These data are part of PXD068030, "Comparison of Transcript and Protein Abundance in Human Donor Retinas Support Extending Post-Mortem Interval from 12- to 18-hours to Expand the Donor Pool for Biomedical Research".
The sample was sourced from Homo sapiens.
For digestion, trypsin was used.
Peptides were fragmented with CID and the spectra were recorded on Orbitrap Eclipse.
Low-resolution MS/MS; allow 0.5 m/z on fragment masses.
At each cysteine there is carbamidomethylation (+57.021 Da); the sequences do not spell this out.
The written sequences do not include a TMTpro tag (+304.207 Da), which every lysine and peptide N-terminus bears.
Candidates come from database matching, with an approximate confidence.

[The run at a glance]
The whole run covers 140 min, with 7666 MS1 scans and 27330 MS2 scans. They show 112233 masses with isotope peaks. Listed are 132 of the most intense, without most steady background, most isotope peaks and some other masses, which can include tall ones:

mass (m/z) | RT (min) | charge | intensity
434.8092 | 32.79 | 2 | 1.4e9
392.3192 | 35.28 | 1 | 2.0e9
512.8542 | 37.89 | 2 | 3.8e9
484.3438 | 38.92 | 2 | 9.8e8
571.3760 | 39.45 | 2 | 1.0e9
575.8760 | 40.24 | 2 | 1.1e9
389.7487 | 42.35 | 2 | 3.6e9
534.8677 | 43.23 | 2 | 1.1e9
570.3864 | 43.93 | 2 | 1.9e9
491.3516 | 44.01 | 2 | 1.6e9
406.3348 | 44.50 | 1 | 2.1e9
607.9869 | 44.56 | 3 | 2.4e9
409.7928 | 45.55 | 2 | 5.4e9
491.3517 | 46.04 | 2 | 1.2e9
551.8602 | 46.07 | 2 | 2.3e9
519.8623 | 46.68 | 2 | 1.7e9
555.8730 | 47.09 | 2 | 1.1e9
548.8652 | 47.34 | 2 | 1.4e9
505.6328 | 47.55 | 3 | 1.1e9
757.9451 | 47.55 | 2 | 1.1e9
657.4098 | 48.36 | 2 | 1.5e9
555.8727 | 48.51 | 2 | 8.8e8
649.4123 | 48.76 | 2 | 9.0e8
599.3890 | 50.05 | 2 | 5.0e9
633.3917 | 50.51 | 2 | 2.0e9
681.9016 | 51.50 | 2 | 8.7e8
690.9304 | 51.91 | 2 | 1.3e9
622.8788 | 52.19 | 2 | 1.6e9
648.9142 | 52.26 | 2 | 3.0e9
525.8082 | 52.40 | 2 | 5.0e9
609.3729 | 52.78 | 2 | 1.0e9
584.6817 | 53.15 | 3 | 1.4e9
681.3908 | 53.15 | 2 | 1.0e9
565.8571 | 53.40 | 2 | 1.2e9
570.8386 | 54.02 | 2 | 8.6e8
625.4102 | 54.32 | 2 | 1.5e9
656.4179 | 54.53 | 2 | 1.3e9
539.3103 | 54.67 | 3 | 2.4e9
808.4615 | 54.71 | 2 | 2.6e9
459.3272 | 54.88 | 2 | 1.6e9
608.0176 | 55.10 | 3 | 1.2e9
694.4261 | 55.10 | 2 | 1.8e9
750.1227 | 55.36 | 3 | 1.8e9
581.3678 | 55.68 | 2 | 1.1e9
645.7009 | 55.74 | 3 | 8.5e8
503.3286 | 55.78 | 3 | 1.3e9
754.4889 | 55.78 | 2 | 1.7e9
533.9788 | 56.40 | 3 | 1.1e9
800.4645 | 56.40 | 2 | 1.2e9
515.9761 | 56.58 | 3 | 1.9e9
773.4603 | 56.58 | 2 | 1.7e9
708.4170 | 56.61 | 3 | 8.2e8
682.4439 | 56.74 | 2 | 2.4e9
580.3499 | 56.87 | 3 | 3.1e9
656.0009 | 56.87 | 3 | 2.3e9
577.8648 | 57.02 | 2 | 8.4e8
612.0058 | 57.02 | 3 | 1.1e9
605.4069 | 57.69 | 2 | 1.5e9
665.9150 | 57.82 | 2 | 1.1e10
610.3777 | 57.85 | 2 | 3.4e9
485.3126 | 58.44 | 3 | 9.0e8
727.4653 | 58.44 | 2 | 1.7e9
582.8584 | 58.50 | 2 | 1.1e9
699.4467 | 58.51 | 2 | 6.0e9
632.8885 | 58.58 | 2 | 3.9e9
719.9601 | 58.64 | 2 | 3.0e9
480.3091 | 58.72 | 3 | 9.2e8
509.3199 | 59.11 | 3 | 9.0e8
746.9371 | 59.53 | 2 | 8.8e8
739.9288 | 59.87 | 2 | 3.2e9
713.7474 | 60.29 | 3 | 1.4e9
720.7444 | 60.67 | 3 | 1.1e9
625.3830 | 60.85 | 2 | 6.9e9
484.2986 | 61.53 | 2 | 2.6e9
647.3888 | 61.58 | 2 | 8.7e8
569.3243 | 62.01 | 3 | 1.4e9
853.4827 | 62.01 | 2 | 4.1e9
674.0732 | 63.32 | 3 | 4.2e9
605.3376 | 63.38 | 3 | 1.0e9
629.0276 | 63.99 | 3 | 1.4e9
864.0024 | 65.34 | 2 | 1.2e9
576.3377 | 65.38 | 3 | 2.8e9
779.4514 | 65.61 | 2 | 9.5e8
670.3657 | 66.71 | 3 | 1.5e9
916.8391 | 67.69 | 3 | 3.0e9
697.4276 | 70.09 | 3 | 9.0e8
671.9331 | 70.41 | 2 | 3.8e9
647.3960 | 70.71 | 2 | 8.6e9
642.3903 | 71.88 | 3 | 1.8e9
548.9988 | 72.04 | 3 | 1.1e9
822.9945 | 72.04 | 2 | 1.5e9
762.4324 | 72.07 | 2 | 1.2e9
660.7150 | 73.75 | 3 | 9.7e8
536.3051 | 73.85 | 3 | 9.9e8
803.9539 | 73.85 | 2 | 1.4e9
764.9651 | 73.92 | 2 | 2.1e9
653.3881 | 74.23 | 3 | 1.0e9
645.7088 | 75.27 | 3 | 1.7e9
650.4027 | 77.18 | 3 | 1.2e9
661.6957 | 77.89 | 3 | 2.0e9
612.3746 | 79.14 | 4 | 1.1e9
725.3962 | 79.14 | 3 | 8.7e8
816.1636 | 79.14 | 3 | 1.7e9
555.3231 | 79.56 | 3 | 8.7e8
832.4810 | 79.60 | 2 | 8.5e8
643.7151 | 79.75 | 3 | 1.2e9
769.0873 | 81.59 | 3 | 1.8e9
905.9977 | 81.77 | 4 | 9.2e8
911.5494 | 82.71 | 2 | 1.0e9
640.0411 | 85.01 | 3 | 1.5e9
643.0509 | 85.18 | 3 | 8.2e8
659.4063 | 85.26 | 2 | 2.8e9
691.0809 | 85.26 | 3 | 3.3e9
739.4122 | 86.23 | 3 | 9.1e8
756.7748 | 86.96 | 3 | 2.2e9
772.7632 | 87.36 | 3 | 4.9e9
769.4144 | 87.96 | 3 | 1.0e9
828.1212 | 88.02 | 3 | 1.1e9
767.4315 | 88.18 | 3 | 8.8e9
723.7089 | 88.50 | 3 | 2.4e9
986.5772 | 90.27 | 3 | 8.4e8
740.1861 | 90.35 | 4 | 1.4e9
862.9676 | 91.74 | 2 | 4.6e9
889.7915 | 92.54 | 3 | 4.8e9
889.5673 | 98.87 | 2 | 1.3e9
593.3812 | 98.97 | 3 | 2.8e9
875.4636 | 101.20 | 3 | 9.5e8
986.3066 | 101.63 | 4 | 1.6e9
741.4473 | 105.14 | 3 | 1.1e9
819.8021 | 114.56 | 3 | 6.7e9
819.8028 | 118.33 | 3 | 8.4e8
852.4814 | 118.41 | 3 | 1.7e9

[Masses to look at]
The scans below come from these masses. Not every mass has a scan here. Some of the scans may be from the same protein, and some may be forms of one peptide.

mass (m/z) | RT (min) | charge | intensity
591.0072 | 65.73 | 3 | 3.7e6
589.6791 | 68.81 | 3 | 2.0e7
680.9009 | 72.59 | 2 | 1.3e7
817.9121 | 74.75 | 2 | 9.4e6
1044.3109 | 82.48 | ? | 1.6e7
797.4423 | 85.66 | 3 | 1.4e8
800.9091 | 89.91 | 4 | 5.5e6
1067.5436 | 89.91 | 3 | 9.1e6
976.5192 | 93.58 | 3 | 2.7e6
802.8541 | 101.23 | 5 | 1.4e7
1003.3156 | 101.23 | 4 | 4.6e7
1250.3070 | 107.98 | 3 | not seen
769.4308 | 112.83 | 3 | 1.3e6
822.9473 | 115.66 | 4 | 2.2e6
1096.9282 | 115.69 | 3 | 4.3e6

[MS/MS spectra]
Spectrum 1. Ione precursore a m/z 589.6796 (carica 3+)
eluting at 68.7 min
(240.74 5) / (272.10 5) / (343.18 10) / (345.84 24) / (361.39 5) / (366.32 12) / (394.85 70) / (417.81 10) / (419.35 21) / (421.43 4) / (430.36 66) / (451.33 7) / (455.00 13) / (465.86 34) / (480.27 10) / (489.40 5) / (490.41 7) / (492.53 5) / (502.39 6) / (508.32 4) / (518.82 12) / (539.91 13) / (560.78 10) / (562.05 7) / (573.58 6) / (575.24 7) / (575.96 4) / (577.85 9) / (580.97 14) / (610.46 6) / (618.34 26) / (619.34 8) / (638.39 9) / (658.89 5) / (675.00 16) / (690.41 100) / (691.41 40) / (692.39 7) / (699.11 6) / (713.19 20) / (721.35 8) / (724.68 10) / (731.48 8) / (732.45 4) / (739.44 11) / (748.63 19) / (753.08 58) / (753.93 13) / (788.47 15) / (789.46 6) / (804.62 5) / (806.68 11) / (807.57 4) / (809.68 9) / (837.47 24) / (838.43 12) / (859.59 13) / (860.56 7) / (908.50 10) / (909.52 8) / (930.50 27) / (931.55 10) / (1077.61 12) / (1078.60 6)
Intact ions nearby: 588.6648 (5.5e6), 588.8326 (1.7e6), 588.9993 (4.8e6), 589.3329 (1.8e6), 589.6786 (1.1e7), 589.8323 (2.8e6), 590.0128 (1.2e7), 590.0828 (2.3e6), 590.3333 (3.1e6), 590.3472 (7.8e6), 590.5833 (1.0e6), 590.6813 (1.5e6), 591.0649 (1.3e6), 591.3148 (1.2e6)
Peptide matches:
#1 ALELGAAFPLHAPR	0.99
Source protein: Regulator of G-protein signaling 9-binding protein (RGS9BP, Q6ZS82)
Assigned peaks: 272.10 y2, 343.18 y3, 480.27 y4, 240.74 y4++, 690.41 y6, 345.84 y6++, 837.47 y7, 419.35 y7++, 908.50 y8, 455.00 y8++, 490.41 y9++, 518.82 y10++, 489.40 b2, 618.34 b3, 731.48 b4, 788.47 b5, 394.85 b5++, 859.59 b6, 430.36 b6++, 930.50 b7, 465.86 b7++, 1077.61 b8, 713.19 b11++, 748.63 b12++, 739.44 b12-H2O++, 619.34 b3 isotope, 691.41 y6 isotope, 732.45 b4 isotope, 789.46 b5 isotope, 838.43 y7 isotope, 860.56 b6 isotope, 931.55 b7 isotope, 1078.60 b8 isotope

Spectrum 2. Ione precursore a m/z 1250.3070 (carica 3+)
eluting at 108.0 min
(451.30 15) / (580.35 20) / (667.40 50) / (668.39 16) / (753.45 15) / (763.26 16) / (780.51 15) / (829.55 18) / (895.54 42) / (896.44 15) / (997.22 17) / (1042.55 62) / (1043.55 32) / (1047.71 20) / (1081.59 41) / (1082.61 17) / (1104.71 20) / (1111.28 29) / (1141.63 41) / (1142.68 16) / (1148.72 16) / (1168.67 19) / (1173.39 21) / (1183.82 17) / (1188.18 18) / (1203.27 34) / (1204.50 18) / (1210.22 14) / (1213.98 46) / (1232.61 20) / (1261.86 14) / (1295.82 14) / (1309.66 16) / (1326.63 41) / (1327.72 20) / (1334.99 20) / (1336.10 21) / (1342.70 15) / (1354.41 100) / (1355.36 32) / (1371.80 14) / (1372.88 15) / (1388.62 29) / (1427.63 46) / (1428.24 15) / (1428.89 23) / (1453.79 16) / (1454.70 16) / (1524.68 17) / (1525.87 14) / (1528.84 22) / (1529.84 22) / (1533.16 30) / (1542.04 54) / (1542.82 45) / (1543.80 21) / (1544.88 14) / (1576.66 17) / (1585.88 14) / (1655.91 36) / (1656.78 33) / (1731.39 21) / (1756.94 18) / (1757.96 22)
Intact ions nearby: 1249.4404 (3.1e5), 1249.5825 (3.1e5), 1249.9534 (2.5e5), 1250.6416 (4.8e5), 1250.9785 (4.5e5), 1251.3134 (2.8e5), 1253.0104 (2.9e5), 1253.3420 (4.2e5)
Peptide matches:
#1 YWVNTLSSSSLLTN[Deamidated]ADYTTGQVFDLSEK	0.50
#2 YWVNTLSSSSLLTNADYTTGQ[Deamidated]VFDLSEK	0.30
Source protein: COP9 signalosome complex subunit 5 (COPS5, Q92905), if the peptide is right
Assigned peaks (first sequence): 451.30 y1, 580.35 y2, 667.40 y3, 780.51 y4, 895.54 y5, 1042.55 y6, 1141.63 y7, 1326.63 y9, 1528.84 y11, 997.22 y15++, 1047.71 y16++, 1334.99 y22++, 753.45 b3, 1081.59 b6, 1168.67 b7, 1342.70 b9, 1655.91 b12, 1756.94 b13, 1111.28 b17++, 1354.41 b22++, 1542.04 b25++, 1309.66 y9-NH3, 1203.27 b19-H2O++, 1295.82 b21-H2O++, 1427.63 y10 or b23++, 668.39 y3 isotope, 896.44 y5 isotope, 1043.55 y6 isotope, 1082.61 b6 isotope, 1142.68 y7 isotope, 1327.72 y9 isotope, 1529.84 y11 isotope, 1656.78 b12 isotope, 1757.96 b13 isotope

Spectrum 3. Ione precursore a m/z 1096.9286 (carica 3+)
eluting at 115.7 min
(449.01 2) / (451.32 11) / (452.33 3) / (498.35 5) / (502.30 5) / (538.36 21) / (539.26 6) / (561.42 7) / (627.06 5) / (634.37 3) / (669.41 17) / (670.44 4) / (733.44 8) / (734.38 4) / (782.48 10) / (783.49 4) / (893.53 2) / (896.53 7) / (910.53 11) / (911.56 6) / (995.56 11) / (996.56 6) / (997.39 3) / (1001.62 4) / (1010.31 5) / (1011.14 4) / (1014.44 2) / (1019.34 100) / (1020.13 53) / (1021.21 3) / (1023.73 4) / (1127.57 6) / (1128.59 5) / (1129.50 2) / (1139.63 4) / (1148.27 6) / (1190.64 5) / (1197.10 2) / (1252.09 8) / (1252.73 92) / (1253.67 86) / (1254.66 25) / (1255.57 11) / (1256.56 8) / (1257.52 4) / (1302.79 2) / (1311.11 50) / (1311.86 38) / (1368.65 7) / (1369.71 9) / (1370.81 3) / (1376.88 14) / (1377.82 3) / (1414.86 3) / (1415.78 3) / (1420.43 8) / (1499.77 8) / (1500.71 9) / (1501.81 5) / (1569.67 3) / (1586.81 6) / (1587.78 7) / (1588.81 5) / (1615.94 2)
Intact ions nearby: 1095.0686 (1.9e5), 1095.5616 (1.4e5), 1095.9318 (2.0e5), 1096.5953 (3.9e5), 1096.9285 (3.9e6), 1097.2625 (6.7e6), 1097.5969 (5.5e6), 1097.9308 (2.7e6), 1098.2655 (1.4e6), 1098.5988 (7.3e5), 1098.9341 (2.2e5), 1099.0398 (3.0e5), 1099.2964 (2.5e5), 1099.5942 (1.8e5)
Peptide matches:
#1 NTNVYVSGLPPDITVDEFIQLMSK	0.99
Source protein: 17S U2 SnRNP complex component HTATSF1 (HTATSF1, O43719)
Assigned peaks: 451.32 y1, 538.36 y2, 669.41 y3, 782.48 y4, 910.53 y5, 1023.73 y6, 1414.86 y9, 1019.34 y15++, 1197.10 y19++, 634.37 b3, 733.44 b4, 896.53 b5, 995.56 b6, 1139.63 b8, 1252.73 b9, 1311.11 b21++, 893.53 y5-NH3, 502.30 b2-H2O, 452.33 y1 isotope, 539.26 y2 isotope, 670.44 y3 isotope, 734.38 b4 isotope, 783.49 y4 isotope, 911.56 y5 isotope, 996.56 b6 isotope, 1253.67 b9 isotope, 1415.78 y9 isotope

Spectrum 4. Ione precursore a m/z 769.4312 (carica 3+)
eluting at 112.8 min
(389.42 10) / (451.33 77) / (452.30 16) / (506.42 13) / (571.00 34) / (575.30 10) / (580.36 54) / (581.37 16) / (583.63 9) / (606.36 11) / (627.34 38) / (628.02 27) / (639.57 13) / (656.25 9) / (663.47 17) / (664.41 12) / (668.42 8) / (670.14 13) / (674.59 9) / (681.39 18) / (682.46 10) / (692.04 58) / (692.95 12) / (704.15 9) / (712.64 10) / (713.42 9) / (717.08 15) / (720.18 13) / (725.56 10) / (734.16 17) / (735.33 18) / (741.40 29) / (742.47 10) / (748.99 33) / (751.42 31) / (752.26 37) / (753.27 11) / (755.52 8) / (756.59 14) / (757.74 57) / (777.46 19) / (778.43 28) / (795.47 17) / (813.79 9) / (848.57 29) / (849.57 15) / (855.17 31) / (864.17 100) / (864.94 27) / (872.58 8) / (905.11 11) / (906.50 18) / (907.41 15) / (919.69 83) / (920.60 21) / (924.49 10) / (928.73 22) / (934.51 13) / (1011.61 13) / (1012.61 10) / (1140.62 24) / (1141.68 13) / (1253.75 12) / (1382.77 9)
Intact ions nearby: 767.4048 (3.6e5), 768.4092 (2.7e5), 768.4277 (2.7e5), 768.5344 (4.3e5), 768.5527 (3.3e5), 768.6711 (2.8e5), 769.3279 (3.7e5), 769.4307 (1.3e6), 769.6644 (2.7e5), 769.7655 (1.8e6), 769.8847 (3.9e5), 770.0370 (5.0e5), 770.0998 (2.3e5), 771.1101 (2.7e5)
Peptide matches:
#1 FLGLLYELEENTEK	0.99
Source protein: RANBP2-like and GRIP domain-containing protein 1 (RGPD1, P0DJD0) (or a close relative)
Assigned peaks: 451.33 y1, 580.36 y2, 681.39 y3, 795.47 y4, 924.49 y5, 848.57 b5, 1011.61 b6, 1140.62 b7, 571.00 b7++, 1253.75 b8, 627.34 b8++, 1382.77 b9, 692.04 b9++, 756.59 b10++, 864.17 b12++, 928.73 b13++, 778.43 y4-NH3, 906.50 y5-H2O, 855.17 b12-H2O++, 919.69 b13-H2O++, 777.46 y4-H2O or y10-H2O++, 581.37 y2 isotope, 682.46 y3 isotope, 849.57 b5 isotope, 1012.61 b6 isotope, 1141.68 b7 isotope

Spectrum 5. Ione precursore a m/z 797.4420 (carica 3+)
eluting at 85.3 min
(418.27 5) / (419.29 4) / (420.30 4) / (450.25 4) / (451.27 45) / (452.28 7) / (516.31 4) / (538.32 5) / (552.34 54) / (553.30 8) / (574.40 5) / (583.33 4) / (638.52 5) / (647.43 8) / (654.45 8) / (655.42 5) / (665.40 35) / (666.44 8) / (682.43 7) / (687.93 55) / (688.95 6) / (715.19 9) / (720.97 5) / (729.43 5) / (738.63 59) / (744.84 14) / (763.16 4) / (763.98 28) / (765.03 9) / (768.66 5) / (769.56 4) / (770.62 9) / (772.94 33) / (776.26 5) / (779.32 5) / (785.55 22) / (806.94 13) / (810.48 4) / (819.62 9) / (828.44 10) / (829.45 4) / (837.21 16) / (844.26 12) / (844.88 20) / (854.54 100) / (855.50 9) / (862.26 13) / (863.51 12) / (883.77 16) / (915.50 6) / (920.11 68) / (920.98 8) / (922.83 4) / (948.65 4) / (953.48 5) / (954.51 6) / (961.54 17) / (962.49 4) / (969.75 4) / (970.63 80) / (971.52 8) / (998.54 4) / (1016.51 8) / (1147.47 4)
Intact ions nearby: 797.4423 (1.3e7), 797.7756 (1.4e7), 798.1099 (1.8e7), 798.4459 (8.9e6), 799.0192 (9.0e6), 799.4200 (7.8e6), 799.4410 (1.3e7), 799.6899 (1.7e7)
Peptide matches:
#1 MTPEVVGEQVTSYLTK	0.99
Source protein: Cytosolic non-specific dipeptidase (CNDP2, Q96KP4)
Assigned peaks: 451.27 y1, 552.34 y2, 665.40 y3, 828.44 y4, 915.50 y5, 1016.51 y6, 715.19 y10++, 961.54 b6, 1147.47 b8, 574.40 b8++, 687.93 b10++, 738.63 b11++, 863.51 b13++, 920.11 b14++, 970.63 b15++, 647.43 y3-H2O, 810.48 y4-H2O, 998.54 y6-H2O, 772.94 b12-H2O++, 854.54 b13-H2O++, 452.28 y1 isotope, 553.30 y2 isotope, 666.44 y3 isotope, 829.45 y4 isotope, 962.49 b6 isotope

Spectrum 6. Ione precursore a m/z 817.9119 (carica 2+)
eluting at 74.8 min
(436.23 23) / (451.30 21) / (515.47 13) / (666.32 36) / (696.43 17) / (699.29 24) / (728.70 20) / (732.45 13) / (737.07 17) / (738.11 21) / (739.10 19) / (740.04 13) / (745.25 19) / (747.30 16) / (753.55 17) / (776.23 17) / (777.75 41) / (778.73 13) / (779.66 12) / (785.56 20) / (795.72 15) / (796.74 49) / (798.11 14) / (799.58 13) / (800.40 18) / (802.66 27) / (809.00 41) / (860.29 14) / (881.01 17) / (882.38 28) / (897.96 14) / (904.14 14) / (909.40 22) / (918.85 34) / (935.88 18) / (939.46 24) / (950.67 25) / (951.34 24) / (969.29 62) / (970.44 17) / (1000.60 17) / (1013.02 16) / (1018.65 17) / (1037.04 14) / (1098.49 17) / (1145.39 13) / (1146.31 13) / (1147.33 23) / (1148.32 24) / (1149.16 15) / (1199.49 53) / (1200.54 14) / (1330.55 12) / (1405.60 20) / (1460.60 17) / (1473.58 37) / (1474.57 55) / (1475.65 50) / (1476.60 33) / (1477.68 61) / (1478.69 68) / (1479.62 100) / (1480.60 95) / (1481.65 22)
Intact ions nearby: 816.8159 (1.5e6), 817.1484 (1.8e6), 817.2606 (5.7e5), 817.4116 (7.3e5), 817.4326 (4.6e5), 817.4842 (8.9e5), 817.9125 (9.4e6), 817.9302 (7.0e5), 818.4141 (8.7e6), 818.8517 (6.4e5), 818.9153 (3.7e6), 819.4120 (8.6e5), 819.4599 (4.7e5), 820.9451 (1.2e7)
Peptide matches:
#1 MTESWFSSLSR	0.99
Source protein: 26S proteasome non-ATPase regulatory subunit 5 (PSMD5, Q16401)
Assigned peaks: 696.43 y6, 882.38 y7, 969.29 y8, 1098.49 y9, 1199.49 y10, 436.23 b1, 666.32 b3, 939.46 b5, 1460.60 b10, 809.00 p-H2O++, 970.44 y8 isotope, 1200.54 y10 isotope

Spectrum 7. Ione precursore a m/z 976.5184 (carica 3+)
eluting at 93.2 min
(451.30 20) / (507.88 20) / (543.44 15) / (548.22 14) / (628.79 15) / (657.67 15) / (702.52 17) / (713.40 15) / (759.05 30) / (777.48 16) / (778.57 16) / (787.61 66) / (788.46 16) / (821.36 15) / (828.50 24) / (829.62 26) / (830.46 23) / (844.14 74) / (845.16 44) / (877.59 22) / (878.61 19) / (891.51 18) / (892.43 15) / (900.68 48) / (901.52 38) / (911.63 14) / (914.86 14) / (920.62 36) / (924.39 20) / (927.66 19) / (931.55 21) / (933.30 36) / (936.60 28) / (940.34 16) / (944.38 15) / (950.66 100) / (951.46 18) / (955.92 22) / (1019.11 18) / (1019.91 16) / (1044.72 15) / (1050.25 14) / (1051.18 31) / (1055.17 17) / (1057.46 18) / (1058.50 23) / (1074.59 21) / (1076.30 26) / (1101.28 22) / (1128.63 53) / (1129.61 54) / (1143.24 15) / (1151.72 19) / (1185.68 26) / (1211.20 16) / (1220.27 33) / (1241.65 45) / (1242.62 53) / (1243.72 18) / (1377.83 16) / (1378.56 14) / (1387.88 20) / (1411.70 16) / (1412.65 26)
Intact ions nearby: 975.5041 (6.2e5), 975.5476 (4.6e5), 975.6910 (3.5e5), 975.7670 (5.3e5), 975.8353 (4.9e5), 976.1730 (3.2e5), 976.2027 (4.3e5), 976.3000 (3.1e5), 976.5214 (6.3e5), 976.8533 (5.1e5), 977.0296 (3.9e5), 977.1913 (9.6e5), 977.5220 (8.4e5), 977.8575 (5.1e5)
Peptide matches:
#1 AMEAIGHAGTCLGILANDGVLLAAER	0.90
Source protein: Proteasome subunit alpha type-4 (PSMA4, P25789)
Assigned peaks: 828.50 y8, 1057.46 y10, 1128.63 y11, 1241.65 y12, 1411.70 y14, 1211.20 y24++, 877.59 b6, 507.88 b7++, 543.44 b8++, 702.52 b11++, 787.61 b13++, 844.14 b14++, 900.68 b15++, 891.51 b15-H2O++

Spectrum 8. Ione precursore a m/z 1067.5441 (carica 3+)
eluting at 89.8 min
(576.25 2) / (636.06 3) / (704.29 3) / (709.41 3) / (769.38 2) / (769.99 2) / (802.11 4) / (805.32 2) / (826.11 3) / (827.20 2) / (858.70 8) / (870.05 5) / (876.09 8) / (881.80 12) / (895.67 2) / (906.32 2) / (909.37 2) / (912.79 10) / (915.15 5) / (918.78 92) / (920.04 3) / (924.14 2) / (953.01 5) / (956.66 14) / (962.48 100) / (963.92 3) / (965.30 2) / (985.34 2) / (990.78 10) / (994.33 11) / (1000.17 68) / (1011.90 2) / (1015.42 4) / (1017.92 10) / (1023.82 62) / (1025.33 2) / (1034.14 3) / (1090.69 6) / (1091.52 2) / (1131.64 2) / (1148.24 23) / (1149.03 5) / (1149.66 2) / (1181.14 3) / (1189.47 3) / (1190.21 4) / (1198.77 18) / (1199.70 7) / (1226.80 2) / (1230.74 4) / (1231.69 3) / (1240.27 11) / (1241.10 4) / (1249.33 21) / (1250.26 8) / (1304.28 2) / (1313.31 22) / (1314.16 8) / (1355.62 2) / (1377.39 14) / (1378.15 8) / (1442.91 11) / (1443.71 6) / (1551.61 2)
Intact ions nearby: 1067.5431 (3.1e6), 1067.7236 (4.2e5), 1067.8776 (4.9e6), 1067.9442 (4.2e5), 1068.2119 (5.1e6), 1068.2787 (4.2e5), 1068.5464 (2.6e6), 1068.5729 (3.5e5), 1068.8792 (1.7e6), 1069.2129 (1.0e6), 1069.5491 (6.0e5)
Peptide matches:
#1 QLHEQAMQFGQLLTHLDTTQQMIAN	0.99
Source protein: Dynactin subunit 2 (DCTN2, Q13561)
Assigned peaks: 576.25 y5, 704.29 y6, 805.32 y7, 709.41 b9++, 858.70 b12++, 915.15 b13++, 1034.14 b15++, 1090.69 b16++, 1148.24 b17++, 1198.77 b18++, 1249.33 b19++, 1313.31 b20++, 1377.39 b21++, 918.78 b21+++, 1442.91 b22++, 962.48 b22+++, 1000.17 b23+++, 1023.82 b24+++, 1240.27 b19-H2O++

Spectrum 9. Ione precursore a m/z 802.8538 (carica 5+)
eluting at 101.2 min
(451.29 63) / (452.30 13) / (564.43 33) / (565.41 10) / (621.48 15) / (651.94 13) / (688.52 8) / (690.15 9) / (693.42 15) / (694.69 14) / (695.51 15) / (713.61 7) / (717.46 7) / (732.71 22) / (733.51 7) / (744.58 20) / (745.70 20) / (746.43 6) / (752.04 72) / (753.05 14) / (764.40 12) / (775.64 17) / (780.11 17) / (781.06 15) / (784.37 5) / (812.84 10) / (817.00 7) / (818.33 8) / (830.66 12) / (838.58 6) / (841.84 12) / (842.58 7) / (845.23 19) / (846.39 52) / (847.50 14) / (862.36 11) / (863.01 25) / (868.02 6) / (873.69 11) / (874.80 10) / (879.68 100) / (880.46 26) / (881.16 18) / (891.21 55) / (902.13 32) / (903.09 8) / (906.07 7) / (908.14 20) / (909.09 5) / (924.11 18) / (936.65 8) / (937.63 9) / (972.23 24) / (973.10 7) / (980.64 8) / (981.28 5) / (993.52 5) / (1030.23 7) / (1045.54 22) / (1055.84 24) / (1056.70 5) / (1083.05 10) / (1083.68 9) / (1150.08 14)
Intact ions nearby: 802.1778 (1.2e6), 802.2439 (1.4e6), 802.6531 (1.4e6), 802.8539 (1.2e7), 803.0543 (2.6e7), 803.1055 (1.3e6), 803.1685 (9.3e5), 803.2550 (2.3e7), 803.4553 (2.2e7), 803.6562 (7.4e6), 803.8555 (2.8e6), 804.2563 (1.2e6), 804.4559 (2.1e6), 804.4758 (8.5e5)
Peptide matches:
#1 GLELEPGAGLFVAQAGGADPDKFQGVIAELK	0.99
Source protein: Collagen alpha-1(XVIII) chain (COL18A1, P39060)
Assigned peaks: 451.29 y1, 564.43 y2, 693.42 y3, 764.40 y4, 752.04 y16+++, 775.64 y17+++, 924.11 y21+++, 980.64 y23+++, 1055.84 y26+++, 717.46 b4, 846.39 b5, 879.68 b15++, 908.14 b16++, 936.65 b17++, 972.23 b18++, 746.43 y4-H2O, 452.30 y1 isotope, 565.41 y2 isotope, 847.50 b5 isotope

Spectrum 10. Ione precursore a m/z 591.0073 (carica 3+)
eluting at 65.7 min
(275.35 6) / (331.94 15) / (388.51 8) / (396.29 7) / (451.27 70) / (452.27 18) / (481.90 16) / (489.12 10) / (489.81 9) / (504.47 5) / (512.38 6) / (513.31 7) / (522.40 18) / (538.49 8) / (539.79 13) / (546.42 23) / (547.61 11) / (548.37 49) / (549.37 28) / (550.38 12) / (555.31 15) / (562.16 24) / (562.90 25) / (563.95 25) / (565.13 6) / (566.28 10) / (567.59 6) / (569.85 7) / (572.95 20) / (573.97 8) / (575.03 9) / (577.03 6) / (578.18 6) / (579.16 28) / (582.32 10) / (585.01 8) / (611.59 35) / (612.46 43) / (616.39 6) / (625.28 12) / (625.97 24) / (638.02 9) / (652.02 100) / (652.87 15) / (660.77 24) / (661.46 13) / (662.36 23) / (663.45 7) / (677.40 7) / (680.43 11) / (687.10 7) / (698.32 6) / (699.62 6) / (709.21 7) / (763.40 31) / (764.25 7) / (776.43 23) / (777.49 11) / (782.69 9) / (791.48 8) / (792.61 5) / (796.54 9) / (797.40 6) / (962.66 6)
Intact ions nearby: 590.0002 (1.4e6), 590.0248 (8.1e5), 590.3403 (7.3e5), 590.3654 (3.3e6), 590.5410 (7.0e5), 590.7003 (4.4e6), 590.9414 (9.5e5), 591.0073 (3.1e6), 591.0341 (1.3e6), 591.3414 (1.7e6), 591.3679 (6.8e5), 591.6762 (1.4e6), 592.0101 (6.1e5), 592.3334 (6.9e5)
Peptide matches:
#1 CVLVWEGTAK	0.90
#2 M[Oxidation]PMIWLDLK	0.05
Assigned peaks (first sequence): 451.27 y1, 522.40 y2, 680.43 y4, 677.40 b3, 776.43 b4, 962.66 b5, 481.90 b5++, 575.03 b7++, 625.28 b8++, 660.77 b9++, 662.36 y4-H2O, 616.39 b8-H2O++, 652.02 b9-H2O++, 546.42 b6++ or b2-H2O, 452.27 y1 isotope, 777.49 b4 isotope

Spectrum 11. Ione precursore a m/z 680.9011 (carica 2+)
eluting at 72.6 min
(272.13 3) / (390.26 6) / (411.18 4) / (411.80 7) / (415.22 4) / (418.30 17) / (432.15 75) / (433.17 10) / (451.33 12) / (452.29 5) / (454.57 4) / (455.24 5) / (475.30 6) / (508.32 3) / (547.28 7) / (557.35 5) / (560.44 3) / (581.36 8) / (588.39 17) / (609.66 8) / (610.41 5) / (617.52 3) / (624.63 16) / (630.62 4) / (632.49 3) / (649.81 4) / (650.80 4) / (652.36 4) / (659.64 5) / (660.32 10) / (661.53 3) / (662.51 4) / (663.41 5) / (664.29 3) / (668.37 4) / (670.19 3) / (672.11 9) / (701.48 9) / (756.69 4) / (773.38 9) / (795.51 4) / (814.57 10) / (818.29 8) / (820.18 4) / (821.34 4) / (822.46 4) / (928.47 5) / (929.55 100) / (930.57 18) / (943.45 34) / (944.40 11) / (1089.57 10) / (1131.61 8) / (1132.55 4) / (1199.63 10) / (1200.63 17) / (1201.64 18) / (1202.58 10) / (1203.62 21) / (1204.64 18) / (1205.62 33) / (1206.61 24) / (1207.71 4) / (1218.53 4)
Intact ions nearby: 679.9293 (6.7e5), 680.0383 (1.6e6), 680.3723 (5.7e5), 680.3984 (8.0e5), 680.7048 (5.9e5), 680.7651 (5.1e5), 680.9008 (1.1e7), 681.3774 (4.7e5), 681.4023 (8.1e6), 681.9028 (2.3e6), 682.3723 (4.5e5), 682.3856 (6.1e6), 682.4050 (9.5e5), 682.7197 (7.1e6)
Peptide matches:
#1 LGLLLDCPR	0.99
Source protein: Kelch-like protein 41 (KLHL41, O60662)
Assigned peaks: 272.13 y2, 432.15 y3, 547.28 y4, 660.32 y5, 773.38 y6, 943.45 y8, 418.30 b1, 475.30 b2, 588.39 b3, 701.48 b4, 814.57 b5, 929.55 b6, 1089.57 b7, 415.22 y3-NH3, 390.26 a1, 560.44 a3, 672.11 p-H2O++, 433.17 y3 isotope, 930.57 b6 isotope, 944.40 y8 isotope

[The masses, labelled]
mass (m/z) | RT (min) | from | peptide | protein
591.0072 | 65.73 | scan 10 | CVLVWEGTAK | -
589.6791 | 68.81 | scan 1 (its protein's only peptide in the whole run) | ALELGAAFPLHAPR | RGS9BP (rests on one peptide)
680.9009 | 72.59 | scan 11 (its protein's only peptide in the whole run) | LGLLLDCPR | KLHL41 (rests on one peptide)
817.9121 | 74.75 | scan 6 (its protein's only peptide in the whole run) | MTESWFSSLSR | PSMD5 (rests on one peptide)
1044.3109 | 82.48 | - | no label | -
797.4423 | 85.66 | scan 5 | MTPEVVGEQVTSYLTK | CNDP2
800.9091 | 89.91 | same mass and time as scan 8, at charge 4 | QLHEQAMQFGQLLTHLDTTQQMIAN | DCTN2
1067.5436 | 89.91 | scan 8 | QLHEQAMQFGQLLTHLDTTQQMIAN | DCTN2
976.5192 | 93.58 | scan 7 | AMEAIGHAGTCLGILANDGVLLAAER | PSMA4
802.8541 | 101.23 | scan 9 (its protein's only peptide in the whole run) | GLELEPGAGLFVAQAGGADPDKFQGVIAELK | COL18A1 (rests on one peptide)
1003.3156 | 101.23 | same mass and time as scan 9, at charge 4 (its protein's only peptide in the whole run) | GLELEPGAGLFVAQAGGADPDKFQGVIAELK | COL18A1 (rests on one peptide)
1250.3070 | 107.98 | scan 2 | YWVNTLSSSSLLTN[Deamidated]ADYTTGQVFDLSEK (only a guess) | COPS5, if the peptide is right
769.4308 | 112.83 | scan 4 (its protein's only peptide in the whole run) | FLGLLYELEENTEK | RGPD1 (or a close relative) (rests on one peptide)
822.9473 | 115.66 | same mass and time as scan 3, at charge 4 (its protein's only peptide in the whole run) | NTNVYVSGLPPDITVDEFIQLMSK | HTATSF1 (rests on one peptide)
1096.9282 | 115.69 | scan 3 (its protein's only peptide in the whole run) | NTNVYVSGLPPDITVDEFIQLMSK | HTATSF1 (rests on one peptide)